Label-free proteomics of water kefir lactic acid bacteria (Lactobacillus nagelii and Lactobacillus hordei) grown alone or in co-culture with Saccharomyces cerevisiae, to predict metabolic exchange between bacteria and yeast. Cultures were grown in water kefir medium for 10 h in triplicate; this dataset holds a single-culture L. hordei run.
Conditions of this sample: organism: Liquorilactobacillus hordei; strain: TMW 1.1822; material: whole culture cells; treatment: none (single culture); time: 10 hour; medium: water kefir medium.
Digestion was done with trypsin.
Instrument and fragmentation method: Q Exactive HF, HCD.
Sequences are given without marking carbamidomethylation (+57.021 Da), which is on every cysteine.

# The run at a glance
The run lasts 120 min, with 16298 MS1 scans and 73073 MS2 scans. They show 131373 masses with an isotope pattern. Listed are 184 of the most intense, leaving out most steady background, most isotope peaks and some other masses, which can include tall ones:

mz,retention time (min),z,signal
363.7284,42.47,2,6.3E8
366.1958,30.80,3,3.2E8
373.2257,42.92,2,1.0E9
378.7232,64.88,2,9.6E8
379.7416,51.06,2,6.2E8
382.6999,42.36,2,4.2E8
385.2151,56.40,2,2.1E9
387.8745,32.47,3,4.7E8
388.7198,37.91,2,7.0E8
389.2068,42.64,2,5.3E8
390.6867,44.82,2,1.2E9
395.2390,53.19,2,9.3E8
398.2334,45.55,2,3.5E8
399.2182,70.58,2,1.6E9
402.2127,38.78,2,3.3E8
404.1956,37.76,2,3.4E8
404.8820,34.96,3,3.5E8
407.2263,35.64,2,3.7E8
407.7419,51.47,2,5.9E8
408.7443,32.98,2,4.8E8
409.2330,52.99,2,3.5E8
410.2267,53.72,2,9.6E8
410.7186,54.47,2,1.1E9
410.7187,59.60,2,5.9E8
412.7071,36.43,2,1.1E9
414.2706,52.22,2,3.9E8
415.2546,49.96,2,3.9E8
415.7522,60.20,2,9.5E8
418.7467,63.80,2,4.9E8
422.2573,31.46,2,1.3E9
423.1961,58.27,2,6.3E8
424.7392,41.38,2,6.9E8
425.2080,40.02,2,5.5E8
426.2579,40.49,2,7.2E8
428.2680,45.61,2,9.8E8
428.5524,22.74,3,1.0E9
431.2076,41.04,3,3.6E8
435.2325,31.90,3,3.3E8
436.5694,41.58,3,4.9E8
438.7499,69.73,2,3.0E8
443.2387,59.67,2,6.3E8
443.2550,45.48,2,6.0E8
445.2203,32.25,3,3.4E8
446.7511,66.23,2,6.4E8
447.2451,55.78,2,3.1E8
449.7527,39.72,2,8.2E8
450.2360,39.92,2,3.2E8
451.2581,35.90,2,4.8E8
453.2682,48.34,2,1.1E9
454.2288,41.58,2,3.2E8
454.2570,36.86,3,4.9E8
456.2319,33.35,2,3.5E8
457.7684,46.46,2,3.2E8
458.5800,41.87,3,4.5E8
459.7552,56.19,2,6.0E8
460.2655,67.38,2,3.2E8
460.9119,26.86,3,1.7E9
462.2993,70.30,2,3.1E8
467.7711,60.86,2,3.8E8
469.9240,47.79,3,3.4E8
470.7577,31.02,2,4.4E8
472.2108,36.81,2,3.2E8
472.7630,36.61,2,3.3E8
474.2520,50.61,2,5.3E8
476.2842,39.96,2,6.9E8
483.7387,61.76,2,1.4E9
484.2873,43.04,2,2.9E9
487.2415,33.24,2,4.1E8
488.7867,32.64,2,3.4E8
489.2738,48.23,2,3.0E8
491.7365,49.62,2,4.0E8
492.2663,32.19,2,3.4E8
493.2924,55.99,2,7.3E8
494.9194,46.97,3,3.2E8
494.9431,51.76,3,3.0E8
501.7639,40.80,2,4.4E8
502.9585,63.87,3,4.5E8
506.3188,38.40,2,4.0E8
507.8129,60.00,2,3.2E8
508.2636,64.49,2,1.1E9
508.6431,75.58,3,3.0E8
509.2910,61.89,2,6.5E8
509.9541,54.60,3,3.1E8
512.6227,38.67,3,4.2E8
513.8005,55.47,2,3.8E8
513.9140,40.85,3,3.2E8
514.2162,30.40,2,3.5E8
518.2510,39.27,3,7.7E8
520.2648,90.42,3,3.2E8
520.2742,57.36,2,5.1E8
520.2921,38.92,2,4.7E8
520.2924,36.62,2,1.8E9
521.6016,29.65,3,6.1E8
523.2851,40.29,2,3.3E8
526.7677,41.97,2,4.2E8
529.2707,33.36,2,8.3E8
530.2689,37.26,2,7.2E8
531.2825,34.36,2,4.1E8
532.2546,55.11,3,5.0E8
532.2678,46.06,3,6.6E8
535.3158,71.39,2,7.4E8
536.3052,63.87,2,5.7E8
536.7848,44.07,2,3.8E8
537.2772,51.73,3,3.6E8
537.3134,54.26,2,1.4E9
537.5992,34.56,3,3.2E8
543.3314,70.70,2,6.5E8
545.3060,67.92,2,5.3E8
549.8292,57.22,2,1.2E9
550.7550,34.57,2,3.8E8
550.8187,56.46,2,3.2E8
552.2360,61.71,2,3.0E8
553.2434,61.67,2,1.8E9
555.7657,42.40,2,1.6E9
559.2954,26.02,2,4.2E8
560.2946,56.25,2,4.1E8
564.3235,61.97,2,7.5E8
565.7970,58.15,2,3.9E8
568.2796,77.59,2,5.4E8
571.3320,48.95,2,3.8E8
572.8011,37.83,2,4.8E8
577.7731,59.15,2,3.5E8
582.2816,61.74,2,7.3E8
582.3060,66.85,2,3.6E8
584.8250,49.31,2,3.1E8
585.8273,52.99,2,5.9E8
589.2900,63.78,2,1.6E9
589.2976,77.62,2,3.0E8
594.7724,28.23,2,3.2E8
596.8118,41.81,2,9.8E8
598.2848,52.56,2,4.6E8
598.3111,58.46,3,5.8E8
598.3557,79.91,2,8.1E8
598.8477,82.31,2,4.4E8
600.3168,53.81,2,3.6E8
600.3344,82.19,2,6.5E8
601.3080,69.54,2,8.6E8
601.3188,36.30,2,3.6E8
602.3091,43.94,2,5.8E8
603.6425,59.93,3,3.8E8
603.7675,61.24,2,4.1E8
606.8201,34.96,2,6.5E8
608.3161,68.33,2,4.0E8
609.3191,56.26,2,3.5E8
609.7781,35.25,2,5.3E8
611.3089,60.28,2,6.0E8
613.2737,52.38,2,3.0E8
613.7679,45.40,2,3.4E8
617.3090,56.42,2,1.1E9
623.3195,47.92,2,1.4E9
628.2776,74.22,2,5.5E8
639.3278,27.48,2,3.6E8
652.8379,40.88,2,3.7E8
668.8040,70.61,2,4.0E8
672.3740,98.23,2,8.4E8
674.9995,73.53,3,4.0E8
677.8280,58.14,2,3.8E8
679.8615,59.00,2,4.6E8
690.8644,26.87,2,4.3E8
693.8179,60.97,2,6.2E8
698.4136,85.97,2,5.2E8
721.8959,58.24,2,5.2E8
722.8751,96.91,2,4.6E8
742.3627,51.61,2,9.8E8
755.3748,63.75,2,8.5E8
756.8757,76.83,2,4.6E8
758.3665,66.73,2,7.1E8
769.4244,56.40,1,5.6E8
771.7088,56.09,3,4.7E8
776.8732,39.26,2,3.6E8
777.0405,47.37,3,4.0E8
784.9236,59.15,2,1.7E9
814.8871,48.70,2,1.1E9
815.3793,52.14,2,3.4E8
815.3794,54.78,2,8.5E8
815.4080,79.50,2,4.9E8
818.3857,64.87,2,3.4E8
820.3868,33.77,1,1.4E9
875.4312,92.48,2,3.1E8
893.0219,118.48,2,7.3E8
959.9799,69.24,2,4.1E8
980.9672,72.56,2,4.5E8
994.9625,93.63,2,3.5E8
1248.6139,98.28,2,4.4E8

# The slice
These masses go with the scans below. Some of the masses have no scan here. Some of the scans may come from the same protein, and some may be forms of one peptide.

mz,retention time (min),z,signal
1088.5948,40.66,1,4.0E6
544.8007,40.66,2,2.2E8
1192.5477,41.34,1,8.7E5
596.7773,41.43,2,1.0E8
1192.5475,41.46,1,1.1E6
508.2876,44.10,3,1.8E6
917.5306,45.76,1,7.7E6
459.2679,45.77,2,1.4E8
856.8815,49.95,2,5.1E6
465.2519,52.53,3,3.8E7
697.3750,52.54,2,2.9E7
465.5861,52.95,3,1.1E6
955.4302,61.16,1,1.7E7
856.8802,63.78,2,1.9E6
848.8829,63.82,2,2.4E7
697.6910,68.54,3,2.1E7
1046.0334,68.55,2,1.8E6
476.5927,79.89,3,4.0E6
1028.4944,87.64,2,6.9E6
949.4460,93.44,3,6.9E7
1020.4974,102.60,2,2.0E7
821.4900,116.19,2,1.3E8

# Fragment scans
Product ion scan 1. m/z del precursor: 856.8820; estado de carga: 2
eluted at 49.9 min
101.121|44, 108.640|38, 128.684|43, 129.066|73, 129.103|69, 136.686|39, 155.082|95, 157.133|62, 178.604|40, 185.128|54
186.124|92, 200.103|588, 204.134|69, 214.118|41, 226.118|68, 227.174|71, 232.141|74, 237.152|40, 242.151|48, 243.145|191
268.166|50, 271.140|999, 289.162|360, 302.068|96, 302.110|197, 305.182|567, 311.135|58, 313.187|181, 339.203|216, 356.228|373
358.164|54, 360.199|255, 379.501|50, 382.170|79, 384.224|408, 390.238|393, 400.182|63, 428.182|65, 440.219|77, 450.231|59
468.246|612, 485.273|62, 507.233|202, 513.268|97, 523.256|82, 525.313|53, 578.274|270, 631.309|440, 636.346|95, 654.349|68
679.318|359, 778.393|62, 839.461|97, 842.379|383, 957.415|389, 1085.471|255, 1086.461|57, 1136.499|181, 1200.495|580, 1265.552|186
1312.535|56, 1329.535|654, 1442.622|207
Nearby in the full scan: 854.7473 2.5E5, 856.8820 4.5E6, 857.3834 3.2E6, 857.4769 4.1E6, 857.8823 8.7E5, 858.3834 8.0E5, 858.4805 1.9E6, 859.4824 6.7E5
Best match: GAAALEDQDYTAM[Oxidation]AGGR 99%
Protein: Succinate-semialdehyde dehydrogenase (BSQ49_09755, A0A3Q8CAE4, Liquorilactobacillus hordei)
What each peak is: 129.066: b2, 157.133: int. AL-CO, 185.128: int. AL, 200.103: b3, 214.118: int. AAA, 232.141: y2, 243.145: a4, 271.140: b4, 289.162: y3, 356.228: a5, 360.199: y4, 384.224: b5, 485.273: a6, 507.233: y5, 513.268: b6, 578.274: y6, 679.318: y7, 842.379: y8, 957.415: y9, 1085.471: y10, 1136.499: y11-CH4SO, 1200.495: y11, 1329.535: y12, 1442.622: y13

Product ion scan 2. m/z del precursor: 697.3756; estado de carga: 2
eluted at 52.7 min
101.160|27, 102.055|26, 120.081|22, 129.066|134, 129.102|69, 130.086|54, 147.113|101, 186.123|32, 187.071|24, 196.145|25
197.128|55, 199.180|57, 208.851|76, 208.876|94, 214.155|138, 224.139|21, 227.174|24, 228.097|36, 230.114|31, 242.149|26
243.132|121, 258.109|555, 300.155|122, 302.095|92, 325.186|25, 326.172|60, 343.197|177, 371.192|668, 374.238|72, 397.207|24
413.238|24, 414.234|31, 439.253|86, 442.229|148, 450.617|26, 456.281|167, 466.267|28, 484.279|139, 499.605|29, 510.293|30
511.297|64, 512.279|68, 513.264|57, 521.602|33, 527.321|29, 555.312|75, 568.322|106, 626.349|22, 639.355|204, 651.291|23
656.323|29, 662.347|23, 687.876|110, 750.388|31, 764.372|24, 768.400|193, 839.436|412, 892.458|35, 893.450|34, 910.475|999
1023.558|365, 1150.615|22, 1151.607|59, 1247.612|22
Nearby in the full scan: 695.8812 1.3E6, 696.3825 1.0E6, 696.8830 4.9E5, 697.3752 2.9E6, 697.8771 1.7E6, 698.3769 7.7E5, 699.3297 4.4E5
Best match: AGELIAAEAGHNLK 99%
Protein: Succinate-semialdehyde dehydrogenase (BSQ49_09755, A0A3Q8CAE4, Liquorilactobacillus hordei)
What each peak is: 102.055: immonium E, 129.066: b2, 129.102: y1-H2O, 130.086: y1-NH3, 147.113: y1, 187.071: int. GE, 199.180: int. LI-CO, 227.174: int. LI, 230.114: a3, 243.132: int. EL, 258.109: b3, 300.155: int. GEL, 343.197: a4, 371.192: b4, 374.238: y3, 413.238: int. GELI, 456.281: a5, 466.267: b5-H2O, 484.279: b5, 511.297: y4, 512.279: y10(2+), 527.321: a6, 555.312: b6, 568.322: y5, 626.349: b7, 639.355: y6, 750.388: y7-H2O, 768.400: y7, 839.436: y8, 892.458: y9-H2O, 893.450: y9-NH3, 910.475: y9, 1023.558: y10

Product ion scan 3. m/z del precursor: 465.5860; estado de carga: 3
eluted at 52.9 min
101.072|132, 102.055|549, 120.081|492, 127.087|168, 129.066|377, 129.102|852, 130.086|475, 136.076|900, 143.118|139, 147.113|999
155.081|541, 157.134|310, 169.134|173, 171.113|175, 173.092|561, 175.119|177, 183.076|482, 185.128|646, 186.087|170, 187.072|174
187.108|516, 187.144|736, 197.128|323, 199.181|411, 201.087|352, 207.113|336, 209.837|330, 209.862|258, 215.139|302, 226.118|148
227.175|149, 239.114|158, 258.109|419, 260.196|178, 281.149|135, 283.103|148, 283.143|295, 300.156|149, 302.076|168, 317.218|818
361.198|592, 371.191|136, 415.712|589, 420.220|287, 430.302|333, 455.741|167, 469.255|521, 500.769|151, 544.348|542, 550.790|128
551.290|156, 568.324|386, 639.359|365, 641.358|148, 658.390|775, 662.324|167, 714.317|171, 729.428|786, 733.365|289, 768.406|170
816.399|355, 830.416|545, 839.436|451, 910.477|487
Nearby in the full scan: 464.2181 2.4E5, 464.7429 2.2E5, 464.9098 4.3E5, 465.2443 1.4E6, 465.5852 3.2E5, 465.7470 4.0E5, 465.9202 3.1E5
Best match: AGELIAAEAGHNLK picked at isotope +1 99%
Protein: Succinate-semialdehyde dehydrogenase (BSQ49_09755, A0A3Q8CAE4, Liquorilactobacillus hordei)
What each peak is: 101.072: a2, 102.055: immonium E, 129.066: b2, 129.102: y1-H2O, 130.086: y1-NH3, 147.113: y1, 258.109: b3, 260.196: y2, 300.156: int. GEL, 371.191: b4, 420.220: y8(2+), 455.741: y9(2+), 551.290: y5-NH3, 568.324: y5, 639.359: y6, 768.406: y7, 839.436: y8, 910.477: y9

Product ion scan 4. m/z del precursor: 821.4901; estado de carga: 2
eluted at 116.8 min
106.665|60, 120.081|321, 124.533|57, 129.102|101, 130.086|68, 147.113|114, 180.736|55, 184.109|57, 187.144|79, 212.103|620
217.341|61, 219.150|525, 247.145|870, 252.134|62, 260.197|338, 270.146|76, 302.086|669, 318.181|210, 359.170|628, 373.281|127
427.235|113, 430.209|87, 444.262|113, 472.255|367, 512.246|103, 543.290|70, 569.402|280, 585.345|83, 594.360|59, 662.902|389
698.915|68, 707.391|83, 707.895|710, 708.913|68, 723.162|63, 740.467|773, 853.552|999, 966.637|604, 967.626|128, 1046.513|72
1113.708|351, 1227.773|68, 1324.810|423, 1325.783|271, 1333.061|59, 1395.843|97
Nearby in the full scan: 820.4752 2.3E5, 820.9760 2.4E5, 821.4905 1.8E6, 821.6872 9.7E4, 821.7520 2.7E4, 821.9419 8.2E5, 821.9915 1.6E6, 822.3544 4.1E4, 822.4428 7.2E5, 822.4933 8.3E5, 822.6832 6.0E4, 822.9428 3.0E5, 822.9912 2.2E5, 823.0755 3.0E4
Best match: VFAPNFILGNPVILK 99%
Protein: Succinate-semialdehyde dehydrogenase (BSQ49_09755, A0A3Q8CAE4, Liquorilactobacillus hordei)
What each peak is: 120.081: immonium F, 129.102: y1-H2O, 130.086: y1-NH3, 147.113: y1, 184.109: int. PN-CO, 212.103: int. PN, 219.150: a2, 247.145: b2, 260.197: y2, 318.181: b3, 359.170: int. PNF, 373.281: y3, 430.209: int. FAPN, 472.255: int. PNFI, 512.246: b5-NH3, 569.402: y5, 662.902: y12(2+), 740.467: y7, 853.552: y8, 966.637: y9, 1113.708: y10, 1324.810: y12, 1395.843: y13

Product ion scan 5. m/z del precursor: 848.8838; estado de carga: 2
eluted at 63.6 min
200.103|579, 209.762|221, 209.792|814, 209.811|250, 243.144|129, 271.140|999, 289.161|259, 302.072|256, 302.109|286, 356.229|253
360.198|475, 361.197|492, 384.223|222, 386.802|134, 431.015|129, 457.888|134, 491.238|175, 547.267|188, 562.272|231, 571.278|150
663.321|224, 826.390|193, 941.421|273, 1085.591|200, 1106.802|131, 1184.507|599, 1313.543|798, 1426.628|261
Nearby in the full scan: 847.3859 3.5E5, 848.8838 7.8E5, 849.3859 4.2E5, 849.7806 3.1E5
Compared with scan 1, this peptide measures about 16.00 Da lighter. Shared peaks include that scan's b3, b4, b5, y3 and y4. Moved by the same mass: that scan's y5 to 491.238, y6 to 562.272, y7 to 663.321, y8 to 826.390, y9 to 941.421.
Best match: GAAALEDQDYTAMAGGR 99%
Protein: Succinate-semialdehyde dehydrogenase (BSQ49_09755, A0A3Q8CAE4, Liquorilactobacillus hordei)
What each peak is: 200.103: b3, 243.144: a4, 271.140: b4, 289.161: y3, 356.229: a5, 360.198: y4, 384.223: b5, 491.238: y5, 562.272: y6, 663.321: y7, 826.390: y8, 941.421: y9, 1184.507: y11, 1313.543: y12, 1426.628: y13

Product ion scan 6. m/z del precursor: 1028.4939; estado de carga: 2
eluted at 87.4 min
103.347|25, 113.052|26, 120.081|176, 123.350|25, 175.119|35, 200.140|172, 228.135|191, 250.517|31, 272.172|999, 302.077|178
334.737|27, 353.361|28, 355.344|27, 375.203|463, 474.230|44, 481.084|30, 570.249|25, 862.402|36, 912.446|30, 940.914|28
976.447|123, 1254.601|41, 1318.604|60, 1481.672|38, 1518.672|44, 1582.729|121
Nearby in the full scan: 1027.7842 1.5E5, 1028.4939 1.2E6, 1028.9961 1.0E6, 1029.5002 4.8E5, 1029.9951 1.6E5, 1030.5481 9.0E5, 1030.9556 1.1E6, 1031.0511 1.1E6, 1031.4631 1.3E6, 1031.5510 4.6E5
Best match: NLFVTYDQVNQM[Oxidation]ISDPR 99%
Protein: Succinate-semialdehyde dehydrogenase (BSQ49_09755, A0A3Q8CAE4, Liquorilactobacillus hordei)
What each peak is: 120.081: immonium F, 175.119: y1, 200.140: a2, 228.135: b2, 272.172: y2, 375.203: b3, 474.230: y4, 862.402: y7, 976.447: y8, 1254.601: y11-CH4SO, 1318.604: y11, 1481.672: y12

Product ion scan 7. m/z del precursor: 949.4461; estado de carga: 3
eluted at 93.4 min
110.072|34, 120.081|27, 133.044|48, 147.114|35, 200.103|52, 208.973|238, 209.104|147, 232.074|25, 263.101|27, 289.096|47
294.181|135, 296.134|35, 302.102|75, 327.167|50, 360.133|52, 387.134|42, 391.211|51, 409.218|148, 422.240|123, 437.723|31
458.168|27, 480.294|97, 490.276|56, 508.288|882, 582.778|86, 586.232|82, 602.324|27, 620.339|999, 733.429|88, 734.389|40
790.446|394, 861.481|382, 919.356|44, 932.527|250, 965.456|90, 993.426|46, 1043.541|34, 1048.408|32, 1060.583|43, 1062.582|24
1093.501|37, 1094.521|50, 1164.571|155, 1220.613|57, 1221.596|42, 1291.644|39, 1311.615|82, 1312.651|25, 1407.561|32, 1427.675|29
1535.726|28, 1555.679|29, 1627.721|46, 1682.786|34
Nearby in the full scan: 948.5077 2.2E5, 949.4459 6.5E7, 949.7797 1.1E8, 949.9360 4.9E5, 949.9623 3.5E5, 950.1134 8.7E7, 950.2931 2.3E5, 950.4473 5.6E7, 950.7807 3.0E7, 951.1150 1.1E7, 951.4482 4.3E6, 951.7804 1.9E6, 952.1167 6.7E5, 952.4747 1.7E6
Best match: HASIVPECAQAFDEACQAAGLPTGAFK 99%
Protein: Succinate-semialdehyde dehydrogenase (BSQ49_09755, A0A3Q8CAE4, Liquorilactobacillus hordei)
What each peak is: 110.072: immonium H, 120.081: immonium F, 133.044: immonium C(cam), 147.114: y1, 200.103: int. AQ, 209.104: b2, 232.074: int. CA, 263.101: int. FD, 289.096: int. CQ, 294.181: y2, 296.134: b3, 327.167: int. PTGA, 360.133: int. CAQ, 387.134: int. PEC, 391.211: b4-H2O, 409.218: b4, 422.240: y4, 458.168: int. PECA, 480.294: a5, 490.276: b5-H2O, 508.288: b5, 582.778: b11(2+), 586.232: int. PECAQ, 602.324: y6-H2O, 620.339: y6, 733.429: y7, 734.389: b7, 790.446: y8, 861.481: y9, 932.527: y10, 965.456: b9, 993.426: b18(2+), 1043.541: y11-NH3, 1060.583: y11, 1093.501: b10, 1220.613: y12, 1291.644: y13, 1311.615: b12, 1535.726: y15, 1555.679: b14, 1682.786: y16

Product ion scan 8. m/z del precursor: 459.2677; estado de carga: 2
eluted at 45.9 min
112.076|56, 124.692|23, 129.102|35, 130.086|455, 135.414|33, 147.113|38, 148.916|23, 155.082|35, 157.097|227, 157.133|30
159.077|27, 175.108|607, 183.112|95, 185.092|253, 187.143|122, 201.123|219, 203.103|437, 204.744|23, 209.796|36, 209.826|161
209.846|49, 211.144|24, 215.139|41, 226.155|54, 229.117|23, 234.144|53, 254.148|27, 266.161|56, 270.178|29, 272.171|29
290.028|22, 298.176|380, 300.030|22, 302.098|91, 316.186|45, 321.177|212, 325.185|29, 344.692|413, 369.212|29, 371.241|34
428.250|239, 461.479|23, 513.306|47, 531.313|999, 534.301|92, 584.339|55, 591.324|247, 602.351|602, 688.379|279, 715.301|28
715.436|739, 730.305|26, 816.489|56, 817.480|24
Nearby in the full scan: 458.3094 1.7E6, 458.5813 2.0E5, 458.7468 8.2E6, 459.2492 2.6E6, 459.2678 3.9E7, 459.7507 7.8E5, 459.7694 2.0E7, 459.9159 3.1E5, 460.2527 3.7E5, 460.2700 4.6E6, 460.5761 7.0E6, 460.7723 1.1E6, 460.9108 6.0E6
Best match: TTLAPLSSK 99%
Protein: Succinate-semialdehyde dehydrogenase (BSQ49_09755, A0A3Q8CAE4, Liquorilactobacillus hordei)
What each peak is: 129.102: y1-H2O, 130.086: y1-NH3, 147.113: y1, 175.108: a2, 183.112: int. LS-H2O, 185.092: b2-H2O, 187.143: int. TL-CO, 201.123: int. LS, 203.103: b2, 211.144: int. PL, 215.139: int. TL, 234.144: y2, 266.161: y5(2+), 298.176: b3-H2O, 316.186: b3, 321.177: y3, 369.212: b4-H2O, 513.306: y5-H2O, 531.313: y5, 584.339: y6-H2O, 602.351: y6, 715.436: y7, 816.489: y8
Further peaks fit a co-eluting peptide: EVPGYVPR, charge 2, m/z 458.75; its peaks: 229.117: b2, 272.171: y2, 371.241: y3, 534.301: y4, 591.324: y5, 688.379: y6

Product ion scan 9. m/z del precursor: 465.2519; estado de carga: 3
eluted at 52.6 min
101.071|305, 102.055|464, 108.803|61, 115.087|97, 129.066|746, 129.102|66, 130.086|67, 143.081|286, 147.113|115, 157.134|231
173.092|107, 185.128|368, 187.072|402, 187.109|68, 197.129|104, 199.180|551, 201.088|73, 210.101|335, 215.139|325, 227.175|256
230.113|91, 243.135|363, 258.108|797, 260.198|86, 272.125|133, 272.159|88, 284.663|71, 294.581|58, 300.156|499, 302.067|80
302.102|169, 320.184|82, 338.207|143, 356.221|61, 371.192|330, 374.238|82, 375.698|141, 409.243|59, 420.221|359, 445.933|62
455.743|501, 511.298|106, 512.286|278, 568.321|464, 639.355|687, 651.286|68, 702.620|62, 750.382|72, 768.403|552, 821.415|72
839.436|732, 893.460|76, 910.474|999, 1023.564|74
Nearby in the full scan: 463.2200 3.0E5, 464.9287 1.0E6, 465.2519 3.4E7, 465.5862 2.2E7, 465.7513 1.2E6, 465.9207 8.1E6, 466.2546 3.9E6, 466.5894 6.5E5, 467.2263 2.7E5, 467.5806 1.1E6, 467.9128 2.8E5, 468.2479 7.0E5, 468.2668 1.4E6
Same neutral mass as scan 2, in a different charge state and at about the same time. Recurring here: that scan's y4, y5, y6, y7, y8, y9, y10 and y10(2+).
Best match: AGELIAAEAGHNLK 99%
Protein: Succinate-semialdehyde dehydrogenase (BSQ49_09755, A0A3Q8CAE4, Liquorilactobacillus hordei)
What each peak is: 101.071: a2, 102.055: immonium E, 115.087: int. AA-CO, 129.066: b2, 129.102: y1-H2O, 130.086: y1-NH3, 143.081: int. AA, 147.113: y1, 157.134: int. IA-CO, 173.092: int. AE-CO, 185.128: int. IA, 187.072: int. GE, 199.180: int. LI-CO, 201.088: int. AE, 215.139: int. EL-CO, 227.175: int. LI, 230.113: a3, 243.135: int. EL, 258.108: b3, 260.198: y2, 272.125: int. AAE, 284.663: y5(2+), 300.156: int. GEL, 320.184: y6(2+), 371.192: b4, 374.238: y3, 375.698: y7-H2O(2+), 420.221: y8(2+), 455.743: y9(2+), 511.298: y4, 512.286: y10(2+), 568.321: y5, 639.355: y6, 750.382: y7-H2O, 768.403: y7, 821.415: y8-H2O, 839.436: y8, 910.474: y9, 1023.564: y10

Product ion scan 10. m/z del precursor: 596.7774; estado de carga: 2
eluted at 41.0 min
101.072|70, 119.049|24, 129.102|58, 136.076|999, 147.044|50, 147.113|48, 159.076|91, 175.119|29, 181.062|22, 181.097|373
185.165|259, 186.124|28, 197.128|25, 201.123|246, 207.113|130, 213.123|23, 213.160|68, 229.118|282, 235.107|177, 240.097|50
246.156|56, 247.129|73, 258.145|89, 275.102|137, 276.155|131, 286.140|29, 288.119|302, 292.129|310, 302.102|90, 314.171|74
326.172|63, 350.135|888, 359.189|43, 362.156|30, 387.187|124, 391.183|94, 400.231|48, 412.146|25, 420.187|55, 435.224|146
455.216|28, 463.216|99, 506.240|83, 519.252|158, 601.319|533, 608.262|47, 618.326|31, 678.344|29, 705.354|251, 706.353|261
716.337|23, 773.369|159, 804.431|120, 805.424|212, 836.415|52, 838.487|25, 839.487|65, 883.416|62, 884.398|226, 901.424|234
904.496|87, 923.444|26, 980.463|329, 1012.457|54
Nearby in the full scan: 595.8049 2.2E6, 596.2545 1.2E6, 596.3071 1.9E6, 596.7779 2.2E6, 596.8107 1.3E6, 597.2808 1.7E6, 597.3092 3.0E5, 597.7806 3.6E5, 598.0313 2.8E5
Best match: YQQGDPLDEK 99%
Protein: Succinate-semialdehyde dehydrogenase (BSQ49_09755, A0A3Q8CAE4, Liquorilactobacillus hordei)
What each peak is: 101.072: immonium Q, 129.102: y1-H2O, 136.076: immonium Y, 147.113: y1, 258.145: y2-H2O, 275.102: b2-NH3, 276.155: y2, 292.129: b2, 326.172: int. DPL, 387.187: y7(2+), 391.183: y3, 420.187: b3, 455.216: int. PLDE, 506.240: y9-H2O(2+), 601.319: y5, 716.337: y6, 773.369: y7, 883.416: y8-H2O, 884.398: y8-NH3, 901.424: y8, 1012.457: y9-NH3
Further peaks fit a co-eluting peptide: VIGSGTSLDTSR, charge 2, m/z 596.81; its peaks: 175.119: y1, 213.160: b2, 678.344: y6, 836.415: y8, 923.444: y9, 980.463: y10

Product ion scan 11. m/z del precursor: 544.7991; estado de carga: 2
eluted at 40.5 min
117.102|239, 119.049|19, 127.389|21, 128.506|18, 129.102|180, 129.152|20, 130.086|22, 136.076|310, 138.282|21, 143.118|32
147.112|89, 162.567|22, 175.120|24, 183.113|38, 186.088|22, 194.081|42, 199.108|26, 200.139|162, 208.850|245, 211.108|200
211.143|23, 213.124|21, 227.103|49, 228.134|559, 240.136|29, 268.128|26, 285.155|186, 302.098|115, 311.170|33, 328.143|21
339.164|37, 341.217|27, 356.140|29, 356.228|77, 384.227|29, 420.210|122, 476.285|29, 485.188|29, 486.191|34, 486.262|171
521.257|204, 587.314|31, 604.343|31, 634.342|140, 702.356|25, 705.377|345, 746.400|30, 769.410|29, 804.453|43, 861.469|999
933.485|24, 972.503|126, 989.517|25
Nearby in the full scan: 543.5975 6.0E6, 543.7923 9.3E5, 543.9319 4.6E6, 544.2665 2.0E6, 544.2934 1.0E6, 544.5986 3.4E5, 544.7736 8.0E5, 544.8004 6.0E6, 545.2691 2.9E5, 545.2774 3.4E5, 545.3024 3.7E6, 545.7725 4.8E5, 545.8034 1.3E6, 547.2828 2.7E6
Best match: VQGVALTGSEK 99%
Protein: Succinate-semialdehyde dehydrogenase (BSQ49_09755, A0A3Q8CAE4, Liquorilactobacillus hordei)
What each peak is: 129.102: y1-H2O, 130.086: y1-NH3, 147.112: y1, 186.088: int. QG, 200.139: a2, 211.108: b2-NH3, 228.134: b2, 268.128: b3-NH3, 285.155: b3, 341.217: int. GVAL, 356.228: a4, 384.227: b4, 420.210: y4, 486.262: y10-H2O(2+), 521.257: y5, 634.342: y6, 705.377: y7, 804.453: y8, 861.469: y9, 972.503: y10-NH3, 989.517: y10

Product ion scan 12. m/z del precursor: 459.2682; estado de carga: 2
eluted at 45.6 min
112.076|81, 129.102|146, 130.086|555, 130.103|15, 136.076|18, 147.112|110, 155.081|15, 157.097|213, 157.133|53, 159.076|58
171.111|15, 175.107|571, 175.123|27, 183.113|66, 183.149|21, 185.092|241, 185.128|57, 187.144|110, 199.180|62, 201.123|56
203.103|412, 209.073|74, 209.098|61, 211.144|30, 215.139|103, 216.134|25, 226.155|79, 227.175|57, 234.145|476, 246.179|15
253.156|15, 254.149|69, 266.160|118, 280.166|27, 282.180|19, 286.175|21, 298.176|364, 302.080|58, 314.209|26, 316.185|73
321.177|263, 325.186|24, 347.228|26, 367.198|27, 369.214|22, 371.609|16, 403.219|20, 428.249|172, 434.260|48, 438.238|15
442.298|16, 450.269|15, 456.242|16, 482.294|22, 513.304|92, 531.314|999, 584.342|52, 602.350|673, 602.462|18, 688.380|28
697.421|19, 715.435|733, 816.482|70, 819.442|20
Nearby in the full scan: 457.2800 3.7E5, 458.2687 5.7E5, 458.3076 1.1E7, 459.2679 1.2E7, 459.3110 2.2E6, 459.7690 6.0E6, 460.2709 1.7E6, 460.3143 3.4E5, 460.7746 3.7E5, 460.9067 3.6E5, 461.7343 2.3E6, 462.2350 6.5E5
Same precursor as scan 8 and at about the same time. Shared peaks include scan 8's y1, y2, y3, y5, y5(2+), y6, y7 and y8.
Best match: TTLAPLSSK 99%
Protein: Succinate-semialdehyde dehydrogenase (BSQ49_09755, A0A3Q8CAE4, Liquorilactobacillus hordei)
What each peak is: 129.102: y1-H2O, 130.086: y1-NH3, 147.112: y1, 157.133: int. LA-CO, 175.107: a2, 183.113: int. LS-H2O, 183.149: int. PL-CO, 185.092: b2-H2O, 185.128: int. LA, 187.144: int. TL-CO, 201.123: int. LS, 203.103: b2, 211.144: int. PL, 215.139: int. TL, 216.134: y2-H2O, 234.145: y2, 266.160: y5(2+), 282.180: int. LAP, 286.175: int. TLA, 298.176: b3-H2O, 316.185: b3, 321.177: y3, 369.214: b4-H2O, 434.260: y4, 513.304: y5-H2O, 531.314: y5, 584.342: y6-H2O, 602.350: y6, 697.421: y7-H2O, 715.435: y7, 816.482: y8

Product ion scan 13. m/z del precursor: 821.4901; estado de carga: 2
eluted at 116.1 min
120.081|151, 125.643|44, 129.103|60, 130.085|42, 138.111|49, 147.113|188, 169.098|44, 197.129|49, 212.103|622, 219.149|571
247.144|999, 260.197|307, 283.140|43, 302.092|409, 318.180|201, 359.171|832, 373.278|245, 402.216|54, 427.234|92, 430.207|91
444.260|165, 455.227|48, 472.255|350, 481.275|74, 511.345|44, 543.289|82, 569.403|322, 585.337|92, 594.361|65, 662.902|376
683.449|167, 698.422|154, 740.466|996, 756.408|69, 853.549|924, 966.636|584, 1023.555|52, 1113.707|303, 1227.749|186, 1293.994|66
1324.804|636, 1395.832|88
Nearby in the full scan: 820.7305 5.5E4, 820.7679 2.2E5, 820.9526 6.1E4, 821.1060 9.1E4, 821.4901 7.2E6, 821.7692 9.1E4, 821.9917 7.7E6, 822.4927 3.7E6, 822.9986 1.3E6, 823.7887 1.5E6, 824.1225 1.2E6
The same precursor as scan 4. Shared peaks include scan 4's y5, y7, y8, y9, y10, y12, y12(2+) and y13.
Best match: VFAPNFILGNPVILK 99%
Protein: Succinate-semialdehyde dehydrogenase (BSQ49_09755, A0A3Q8CAE4, Liquorilactobacillus hordei)
What each peak is: 120.081: immonium F, 129.103: y1-H2O, 130.085: y1-NH3, 147.113: y1, 169.098: int. AP, 197.129: int. PV, 212.103: int. PN, 219.149: a2, 247.144: b2, 260.197: y2, 283.140: int. APN, 318.180: b3, 359.171: int. PNF, 373.278: y3, 430.207: int. FAPN, 472.255: int. PNFI, 569.403: y5, 585.337: int. PNFIL, 662.902: y12(2+), 683.449: y6, 698.422: y13(2+), 740.466: y7, 853.549: y8, 966.636: y9, 1113.707: y10, 1227.749: y11, 1324.804: y12, 1395.832: y13

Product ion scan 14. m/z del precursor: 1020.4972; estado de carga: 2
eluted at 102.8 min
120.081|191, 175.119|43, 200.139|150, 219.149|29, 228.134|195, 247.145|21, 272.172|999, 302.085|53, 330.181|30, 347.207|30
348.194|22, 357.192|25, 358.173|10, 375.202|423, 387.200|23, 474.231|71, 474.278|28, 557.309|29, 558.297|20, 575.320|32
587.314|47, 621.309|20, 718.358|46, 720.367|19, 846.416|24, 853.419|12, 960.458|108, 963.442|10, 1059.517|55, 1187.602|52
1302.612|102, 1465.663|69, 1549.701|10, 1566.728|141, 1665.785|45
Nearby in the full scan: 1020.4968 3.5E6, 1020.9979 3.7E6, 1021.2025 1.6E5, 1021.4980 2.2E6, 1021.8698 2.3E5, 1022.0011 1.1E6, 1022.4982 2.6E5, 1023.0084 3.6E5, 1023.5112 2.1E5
Relative to scan 6, this peptide measures about 15.99 Da lighter. The peaks in common include scan 6's b2, b3, y1, y2 and y4. Shifted by that mass: scan 6's y7 to 846.416, y8 to 960.458, y11 to 1302.612, y12 to 1465.663.
Best match: NLFVTYDQVNQMISDPR 99%
Protein: Succinate-semialdehyde dehydrogenase (BSQ49_09755, A0A3Q8CAE4, Liquorilactobacillus hordei)
What each peak is: 120.081: immonium F, 175.119: y1, 200.139: a2, 219.149: int. FV-CO, 228.134: b2, 247.145: int. FV, 272.172: y2, 330.181: int. FVT-H2O, 347.207: a3, 348.194: int. FVT, 357.192: b3-H2O, 358.173: b3-NH3, 375.202: b3, 387.200: y3, 474.231: y4, 474.278: b4, 557.309: b5-H2O, 558.297: b5-NH3, 575.320: b5, 587.314: y5, 718.358: y6, 720.367: b6-H2O, 846.416: y7, 853.419: b7, 960.458: y8, 963.442: b8-H2O, 1059.517: y9, 1187.602: y10, 1302.612: y11, 1465.663: y12, 1549.701: y13-NH3, 1566.728: y13, 1665.785: y14

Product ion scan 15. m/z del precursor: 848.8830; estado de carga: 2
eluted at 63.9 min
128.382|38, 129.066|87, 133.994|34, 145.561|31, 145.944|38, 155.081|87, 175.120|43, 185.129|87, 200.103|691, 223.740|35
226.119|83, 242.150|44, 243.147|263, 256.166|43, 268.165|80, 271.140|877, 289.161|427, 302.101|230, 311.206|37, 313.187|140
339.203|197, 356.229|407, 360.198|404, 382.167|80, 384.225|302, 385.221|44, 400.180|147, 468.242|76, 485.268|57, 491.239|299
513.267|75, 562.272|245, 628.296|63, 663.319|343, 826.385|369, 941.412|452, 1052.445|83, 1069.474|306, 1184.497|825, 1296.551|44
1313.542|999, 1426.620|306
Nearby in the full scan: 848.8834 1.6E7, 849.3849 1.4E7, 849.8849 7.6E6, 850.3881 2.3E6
The same precursor as scan 5 and at about the same time. Recurring here: scan 5's y5, y6, y7, y8, y9, y11, y12 and y13.
Best match: GAAALEDQDYTAMAGGR 99%
Protein: Succinate-semialdehyde dehydrogenase (BSQ49_09755, A0A3Q8CAE4, Liquorilactobacillus hordei)
What each peak is: 129.066: b2, 175.120: y1, 185.129: int. AL, 200.103: b3, 243.147: a4, 256.166: int. AAL, 271.140: b4, 289.161: y3, 356.229: a5, 360.198: y4, 384.225: b5, 485.268: a6, 491.239: y5, 513.267: b6, 562.272: y6, 628.296: b7, 663.319: y7, 826.385: y8, 941.412: y9, 1052.445: y10-NH3, 1069.474: y10, 1184.497: y11, 1313.542: y12, 1426.620: y13

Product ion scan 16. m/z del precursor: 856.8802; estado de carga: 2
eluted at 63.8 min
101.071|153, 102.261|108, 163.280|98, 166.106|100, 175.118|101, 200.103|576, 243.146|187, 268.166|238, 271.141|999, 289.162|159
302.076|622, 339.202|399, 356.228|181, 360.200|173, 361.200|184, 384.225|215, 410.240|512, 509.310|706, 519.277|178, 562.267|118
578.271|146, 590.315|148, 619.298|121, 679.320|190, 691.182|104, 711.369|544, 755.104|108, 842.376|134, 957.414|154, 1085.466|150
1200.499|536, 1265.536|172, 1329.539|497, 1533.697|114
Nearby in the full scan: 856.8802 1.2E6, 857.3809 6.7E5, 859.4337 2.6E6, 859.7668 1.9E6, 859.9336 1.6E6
The same precursor as scan 1, but 14 min later. Recurring here: scan 1's y4, y6, y7, y8, y9, y10, y11 and y12.
Best match: GAAALEDQDYTAM[Oxidation]AGGR 99%
Protein: Succinate-semialdehyde dehydrogenase (BSQ49_09755, A0A3Q8CAE4, Liquorilactobacillus hordei)
What each peak is: 101.071: a2, 175.118: y1, 200.103: b3, 243.146: a4, 271.141: b4, 289.162: y3, 356.228: a5, 360.200: y4, 384.225: b5, 578.271: y6, 679.320: y7, 842.376: y8, 957.414: y9, 1085.466: y10, 1200.499: y11, 1265.536: y12-CH4SO, 1329.539: y12

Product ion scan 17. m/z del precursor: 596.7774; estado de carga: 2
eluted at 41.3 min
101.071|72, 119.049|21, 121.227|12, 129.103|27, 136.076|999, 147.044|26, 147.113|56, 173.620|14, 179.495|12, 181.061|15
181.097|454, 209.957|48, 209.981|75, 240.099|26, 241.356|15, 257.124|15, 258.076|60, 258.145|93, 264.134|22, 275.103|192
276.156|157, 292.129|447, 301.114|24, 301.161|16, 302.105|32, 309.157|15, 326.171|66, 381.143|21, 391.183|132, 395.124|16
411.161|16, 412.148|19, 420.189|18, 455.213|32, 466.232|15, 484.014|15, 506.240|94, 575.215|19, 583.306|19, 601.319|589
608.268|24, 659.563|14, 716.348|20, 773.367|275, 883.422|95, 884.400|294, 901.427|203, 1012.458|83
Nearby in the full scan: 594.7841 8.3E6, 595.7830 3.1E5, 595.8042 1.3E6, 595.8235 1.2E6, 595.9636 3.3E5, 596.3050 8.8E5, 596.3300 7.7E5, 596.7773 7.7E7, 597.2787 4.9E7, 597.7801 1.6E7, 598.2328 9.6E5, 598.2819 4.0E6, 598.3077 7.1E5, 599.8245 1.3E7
Same precursor as scan 10 and at about the same time. The peaks in common include scan 10's b3, y1, y2, y3, y5, y6, y7 and y8.
Best match: YQQGDPLDEK 99%
Protein: Succinate-semialdehyde dehydrogenase (BSQ49_09755, A0A3Q8CAE4, Liquorilactobacillus hordei)
What each peak is: 101.071: immonium Q, 129.103: y1-H2O, 136.076: immonium Y, 147.113: y1, 257.124: int. QQ, 258.145: y2-H2O, 264.134: a2, 275.103: b2-NH3, 276.156: y2, 292.129: b2, 301.114: int. QGD, 301.161: y5(2+), 326.171: int. DPL, 391.183: y3, 420.189: b3, 455.213: int. PLDE, 506.240: y9-H2O(2+), 575.215: b5-NH3, 583.306: y5-H2O, 601.319: y5, 716.348: y6, 773.367: y7, 883.422: y8-H2O, 884.400: y8-NH3, 901.427: y8, 1012.458: y9-NH3

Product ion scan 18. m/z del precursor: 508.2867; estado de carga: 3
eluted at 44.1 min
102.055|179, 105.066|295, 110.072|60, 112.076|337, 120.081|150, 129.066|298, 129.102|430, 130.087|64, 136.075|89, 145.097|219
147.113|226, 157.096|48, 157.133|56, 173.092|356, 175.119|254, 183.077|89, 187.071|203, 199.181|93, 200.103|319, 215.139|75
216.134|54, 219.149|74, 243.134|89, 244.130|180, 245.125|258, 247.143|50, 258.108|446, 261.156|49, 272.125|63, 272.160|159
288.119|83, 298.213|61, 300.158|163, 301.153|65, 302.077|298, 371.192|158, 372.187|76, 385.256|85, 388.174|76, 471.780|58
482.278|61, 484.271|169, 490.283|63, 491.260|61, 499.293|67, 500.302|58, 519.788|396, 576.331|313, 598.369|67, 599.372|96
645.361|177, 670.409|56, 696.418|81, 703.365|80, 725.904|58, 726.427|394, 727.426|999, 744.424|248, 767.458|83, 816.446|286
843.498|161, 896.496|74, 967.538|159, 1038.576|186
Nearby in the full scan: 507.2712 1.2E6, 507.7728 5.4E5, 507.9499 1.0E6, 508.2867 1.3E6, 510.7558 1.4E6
Best match: AGELIAAEAGHNLKK picked at isotope +1 99%
Protein: Succinate-semialdehyde dehydrogenase (BSQ49_09755, A0A3Q8CAE4, Liquorilactobacillus hordei)
What each peak is: 102.055: immonium E, 110.072: immonium H, 129.066: b2, 129.102: y1-H2O, 130.087: y1-NH3, 147.113: y1, 258.108: b3, 272.125: int. AAE, 298.213: int. LIA, 300.158: int. GEL, 371.192: b4, 484.271: b5, 519.788: y10(2+), 576.331: y11(2+), 696.418: y6, 725.904: y14(2+), 767.458: y7, 896.496: y8, 967.538: y9, 1038.576: y10

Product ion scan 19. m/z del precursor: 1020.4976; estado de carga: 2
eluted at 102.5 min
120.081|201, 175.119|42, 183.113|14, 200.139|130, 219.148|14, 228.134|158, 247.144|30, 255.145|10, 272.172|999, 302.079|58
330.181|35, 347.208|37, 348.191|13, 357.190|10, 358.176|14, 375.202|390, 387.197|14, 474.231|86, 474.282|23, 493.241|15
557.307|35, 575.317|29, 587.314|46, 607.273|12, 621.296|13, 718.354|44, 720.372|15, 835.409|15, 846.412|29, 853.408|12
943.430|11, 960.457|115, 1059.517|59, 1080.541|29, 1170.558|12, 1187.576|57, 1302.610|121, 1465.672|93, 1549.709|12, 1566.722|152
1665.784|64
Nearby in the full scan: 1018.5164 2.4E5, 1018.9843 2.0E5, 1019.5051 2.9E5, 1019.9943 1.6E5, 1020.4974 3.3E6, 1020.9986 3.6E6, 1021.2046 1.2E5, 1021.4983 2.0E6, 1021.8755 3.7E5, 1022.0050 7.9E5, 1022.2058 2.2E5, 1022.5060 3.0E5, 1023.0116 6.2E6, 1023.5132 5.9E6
Same precursor as scan 14 and at about the same time. Recurring here: that scan's y6, y7, y8, y9, y11, y12, y13 and y14.
Best match: NLFVTYDQVNQMISDPR 99%
Protein: Succinate-semialdehyde dehydrogenase (BSQ49_09755, A0A3Q8CAE4, Liquorilactobacillus hordei)
What each peak is: 120.081: immonium F, 175.119: y1, 200.139: a2, 219.148: int. FV-CO, 228.134: b2, 247.144: int. FV, 255.145: y2-NH3, 272.172: y2, 330.181: int. FVT-H2O, 347.208: a3, 348.191: int. FVT, 357.190: b3-H2O, 358.176: b3-NH3, 375.202: b3, 387.197: y3, 474.231: y4, 557.307: b5-H2O, 575.317: b5, 587.314: y5, 718.354: y6, 720.372: b6-H2O, 846.412: y7, 853.408: b7, 943.430: y8-NH3, 960.457: y8, 1059.517: y9, 1080.541: b9, 1170.558: y10-NH3, 1187.576: y10, 1302.610: y11, 1465.672: y12, 1566.722: y13, 1665.784: y14

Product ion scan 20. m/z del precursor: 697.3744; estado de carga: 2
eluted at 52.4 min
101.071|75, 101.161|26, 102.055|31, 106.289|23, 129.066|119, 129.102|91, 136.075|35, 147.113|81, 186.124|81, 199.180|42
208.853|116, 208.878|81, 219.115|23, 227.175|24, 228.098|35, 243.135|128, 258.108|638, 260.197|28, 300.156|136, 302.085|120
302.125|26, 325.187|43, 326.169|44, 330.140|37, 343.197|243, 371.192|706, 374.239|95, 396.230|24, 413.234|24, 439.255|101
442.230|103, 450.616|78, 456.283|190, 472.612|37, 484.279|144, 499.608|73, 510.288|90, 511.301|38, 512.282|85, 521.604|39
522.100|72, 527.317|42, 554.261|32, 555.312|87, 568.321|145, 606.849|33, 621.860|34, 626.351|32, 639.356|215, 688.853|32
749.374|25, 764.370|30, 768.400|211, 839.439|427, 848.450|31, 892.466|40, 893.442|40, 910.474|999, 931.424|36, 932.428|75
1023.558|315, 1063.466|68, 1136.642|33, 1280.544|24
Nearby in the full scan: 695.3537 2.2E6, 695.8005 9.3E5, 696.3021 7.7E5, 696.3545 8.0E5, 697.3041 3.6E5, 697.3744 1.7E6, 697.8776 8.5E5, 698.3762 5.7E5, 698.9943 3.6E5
The same neutral mass as scan 9, in a different charge state and at about the same time. The peaks in common include that scan's y4, y5, y6, y7, y8, y9, y10 and y10(2+).
Best match: AGELIAAEAGHNLK 99%
Protein: Succinate-semialdehyde dehydrogenase (BSQ49_09755, A0A3Q8CAE4, Liquorilactobacillus hordei)
What each peak is: 101.071: a2, 102.055: immonium E, 129.066: b2, 129.102: y1-H2O, 147.113: y1, 199.180: int. LI-CO, 227.175: int. LI, 243.135: int. EL, 258.108: b3, 260.197: y2, 300.156: int. GEL, 343.197: a4, 371.192: b4, 374.239: y3, 456.283: a5, 484.279: b5, 511.301: y4, 512.282: y10(2+), 527.317: a6, 555.312: b6, 568.321: y5, 626.351: b7, 639.356: y6, 768.400: y7, 839.439: y8, 892.466: y9-H2O, 893.442: y9-NH3, 910.474: y9, 1023.558: y10, 1136.642: y11

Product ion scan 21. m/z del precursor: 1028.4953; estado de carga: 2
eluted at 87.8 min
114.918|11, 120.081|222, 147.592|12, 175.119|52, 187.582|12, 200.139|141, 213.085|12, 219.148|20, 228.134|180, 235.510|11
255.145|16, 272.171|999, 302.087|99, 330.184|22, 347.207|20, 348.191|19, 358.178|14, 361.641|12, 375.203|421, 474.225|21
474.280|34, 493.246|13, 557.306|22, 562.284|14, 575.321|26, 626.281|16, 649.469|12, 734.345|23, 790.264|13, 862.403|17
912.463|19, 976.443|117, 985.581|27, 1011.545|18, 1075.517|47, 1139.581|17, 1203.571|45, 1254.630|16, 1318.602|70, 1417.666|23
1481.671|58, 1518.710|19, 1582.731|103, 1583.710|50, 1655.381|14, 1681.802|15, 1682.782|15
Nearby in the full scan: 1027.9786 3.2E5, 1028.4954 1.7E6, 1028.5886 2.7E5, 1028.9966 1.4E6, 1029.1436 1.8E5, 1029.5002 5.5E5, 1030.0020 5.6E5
Same precursor as scan 6 and at about the same time. Recurring here: scan 6's b3, y1, y2, y4, y7, y8, y11 and y12.
Best match: NLFVTYDQVNQM[Oxidation]ISDPR 99%
Protein: Succinate-semialdehyde dehydrogenase (BSQ49_09755, A0A3Q8CAE4, Liquorilactobacillus hordei)
What each peak is: 120.081: immonium F, 175.119: y1, 200.139: a2, 213.085: int. DP, 228.134: b2, 255.145: y2-NH3, 272.171: y2, 330.184: int. FVT-H2O, 347.207: a3, 348.191: int. FVT, 358.178: b3-NH3, 375.203: b3, 474.225: y4, 474.280: b4, 557.306: b5-H2O, 575.321: b5, 734.345: y6, 862.403: y7, 976.443: y8, 1075.517: y9, 1139.581: y10-CH4SO, 1203.571: y10, 1318.602: y11, 1417.666: y12-CH4SO, 1481.671: y12, 1518.710: y13-CH4SO, 1582.731: b13, 1681.802: y14

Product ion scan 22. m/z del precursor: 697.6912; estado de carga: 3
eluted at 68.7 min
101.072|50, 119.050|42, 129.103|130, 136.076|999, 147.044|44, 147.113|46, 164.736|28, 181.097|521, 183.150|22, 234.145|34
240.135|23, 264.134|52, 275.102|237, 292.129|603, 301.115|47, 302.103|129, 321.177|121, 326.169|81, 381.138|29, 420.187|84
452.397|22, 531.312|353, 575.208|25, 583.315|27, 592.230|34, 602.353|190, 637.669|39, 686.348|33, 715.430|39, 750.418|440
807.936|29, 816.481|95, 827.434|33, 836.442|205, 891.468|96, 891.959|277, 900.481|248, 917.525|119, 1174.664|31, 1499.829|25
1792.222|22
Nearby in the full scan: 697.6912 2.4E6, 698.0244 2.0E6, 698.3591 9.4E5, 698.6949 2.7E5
Against scan 10, the neutral mass is about 898.51 Da heavier. Recurring here: that scan's b2, b3 and y1. Moved by the same mass, divided by the ion's charge: scan 10's y2 to 1174.664 (y11 here), y5 to 1499.829 (y14 here), y7(2+) to 836.442 (y16(2+) here).
Best match: YQQGDPLDEKTTLAPLSSK 99%
Protein: Succinate-semialdehyde dehydrogenase (BSQ49_09755, A0A3Q8CAE4, Liquorilactobacillus hordei)
What each peak is: 101.072: immonium Q, 129.103: y1-H2O, 136.076: immonium Y, 147.113: y1, 234.145: y2, 264.134: a2, 275.102: b2-NH3, 292.129: b2, 301.115: int. QGD, 321.177: y3, 326.169: int. DPL, 420.187: b3, 531.312: y5, 575.208: b5-NH3, 592.230: b5, 602.353: y6, 715.430: y7, 750.418: y14(2+), 807.936: y15(2+), 816.481: y8, 827.434: y16-H2O(2+), 836.442: y16(2+), 891.468: y17-H2O(2+), 891.959: y17-NH3(2+), 900.481: y17(2+), 917.525: y9, 1174.664: y11, 1499.829: y14

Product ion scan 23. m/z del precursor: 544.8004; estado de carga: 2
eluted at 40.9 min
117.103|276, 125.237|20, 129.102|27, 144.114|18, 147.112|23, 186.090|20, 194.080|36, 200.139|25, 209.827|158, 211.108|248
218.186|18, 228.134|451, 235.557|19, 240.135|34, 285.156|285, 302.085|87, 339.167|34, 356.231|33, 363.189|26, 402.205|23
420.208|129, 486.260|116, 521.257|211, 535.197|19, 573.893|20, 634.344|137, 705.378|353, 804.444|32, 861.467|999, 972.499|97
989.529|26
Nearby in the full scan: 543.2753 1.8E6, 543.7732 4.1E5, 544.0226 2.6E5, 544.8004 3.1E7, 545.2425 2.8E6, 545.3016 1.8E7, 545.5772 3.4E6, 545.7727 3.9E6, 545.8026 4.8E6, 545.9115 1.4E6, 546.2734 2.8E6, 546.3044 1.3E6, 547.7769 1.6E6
The same precursor as scan 11 and at about the same time. Recurring here: scan 11's y1, y4, y5, y6, y7, y8, y9 and y10.
Best match: VQGVALTGSEK 99%
Protein: Succinate-semialdehyde dehydrogenase (BSQ49_09755, A0A3Q8CAE4, Liquorilactobacillus hordei)
What each peak is: 129.102: y1-H2O, 147.112: y1, 200.139: a2, 211.108: b2-NH3, 228.134: b2, 285.156: b3, 363.189: y3, 402.205: y4-H2O, 420.208: y4, 486.260: y10-H2O(2+), 521.257: y5, 634.344: y6, 705.378: y7, 804.444: y8, 861.467: y9, 972.499: y10-NH3, 989.529: y10

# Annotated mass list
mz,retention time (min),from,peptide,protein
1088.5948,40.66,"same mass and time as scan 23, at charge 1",VQGVALTGSEK,Succinate-semialdehyde dehydrogenase (A0A3Q8CAE4)
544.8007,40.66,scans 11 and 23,VQGVALTGSEK,Succinate-semialdehyde dehydrogenase (A0A3Q8CAE4)
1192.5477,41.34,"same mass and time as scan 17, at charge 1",YQQGDPLDEK,Succinate-semialdehyde dehydrogenase (A0A3Q8CAE4)
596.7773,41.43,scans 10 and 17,YQQGDPLDEK,Succinate-semialdehyde dehydrogenase (A0A3Q8CAE4)
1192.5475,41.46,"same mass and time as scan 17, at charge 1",YQQGDPLDEK,Succinate-semialdehyde dehydrogenase (A0A3Q8CAE4)
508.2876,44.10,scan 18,AGELIAAEAGHNLKK picked at isotope +1,Succinate-semialdehyde dehydrogenase (A0A3Q8CAE4)
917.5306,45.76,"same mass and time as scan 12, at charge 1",TTLAPLSSK,Succinate-semialdehyde dehydrogenase (A0A3Q8CAE4)
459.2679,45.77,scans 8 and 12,TTLAPLSSK,Succinate-semialdehyde dehydrogenase (A0A3Q8CAE4)
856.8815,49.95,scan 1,GAAALEDQDYTAM[Oxidation]AGGR,Succinate-semialdehyde dehydrogenase (A0A3Q8CAE4)
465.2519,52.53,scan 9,AGELIAAEAGHNLK,Succinate-semialdehyde dehydrogenase (A0A3Q8CAE4)
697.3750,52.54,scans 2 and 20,AGELIAAEAGHNLK,Succinate-semialdehyde dehydrogenase (A0A3Q8CAE4)
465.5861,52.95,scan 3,AGELIAAEAGHNLK picked at isotope +1,Succinate-semialdehyde dehydrogenase (A0A3Q8CAE4)
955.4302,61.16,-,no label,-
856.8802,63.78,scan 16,GAAALEDQDYTAM[Oxidation]AGGR,Succinate-semialdehyde dehydrogenase (A0A3Q8CAE4)
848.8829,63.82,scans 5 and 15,GAAALEDQDYTAMAGGR,Succinate-semialdehyde dehydrogenase (A0A3Q8CAE4)
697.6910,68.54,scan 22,YQQGDPLDEKTTLAPLSSK,Succinate-semialdehyde dehydrogenase (A0A3Q8CAE4)
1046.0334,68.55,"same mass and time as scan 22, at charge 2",YQQGDPLDEKTTLAPLSSK,Succinate-semialdehyde dehydrogenase (A0A3Q8CAE4)
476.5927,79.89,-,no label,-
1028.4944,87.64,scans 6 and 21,NLFVTYDQVNQM[Oxidation]ISDPR,Succinate-semialdehyde dehydrogenase (A0A3Q8CAE4)
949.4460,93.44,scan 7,HASIVPECAQAFDEACQAAGLPTGAFK,Succinate-semialdehyde dehydrogenase (A0A3Q8CAE4)
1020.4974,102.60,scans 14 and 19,NLFVTYDQVNQMISDPR,Succinate-semialdehyde dehydrogenase (A0A3Q8CAE4)
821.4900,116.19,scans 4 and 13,VFAPNFILGNPVILK,Succinate-semialdehyde dehydrogenase (A0A3Q8CAE4)

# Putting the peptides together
- Scans 1, 2, 3, 4, 5, 6, 7, 8, 9, 10, 11, 12, 13, 14, 15, 16, 17, 18, 19, 20, 21, 22 and 23: 10 peptides of Succinate-semialdehyde dehydrogenase (BSQ49_09755, A0A3Q8CAE4, Liquorilactobacillus hordei). These scans cover residues 98-114, 142-226 and 291-309 of its 456 residues.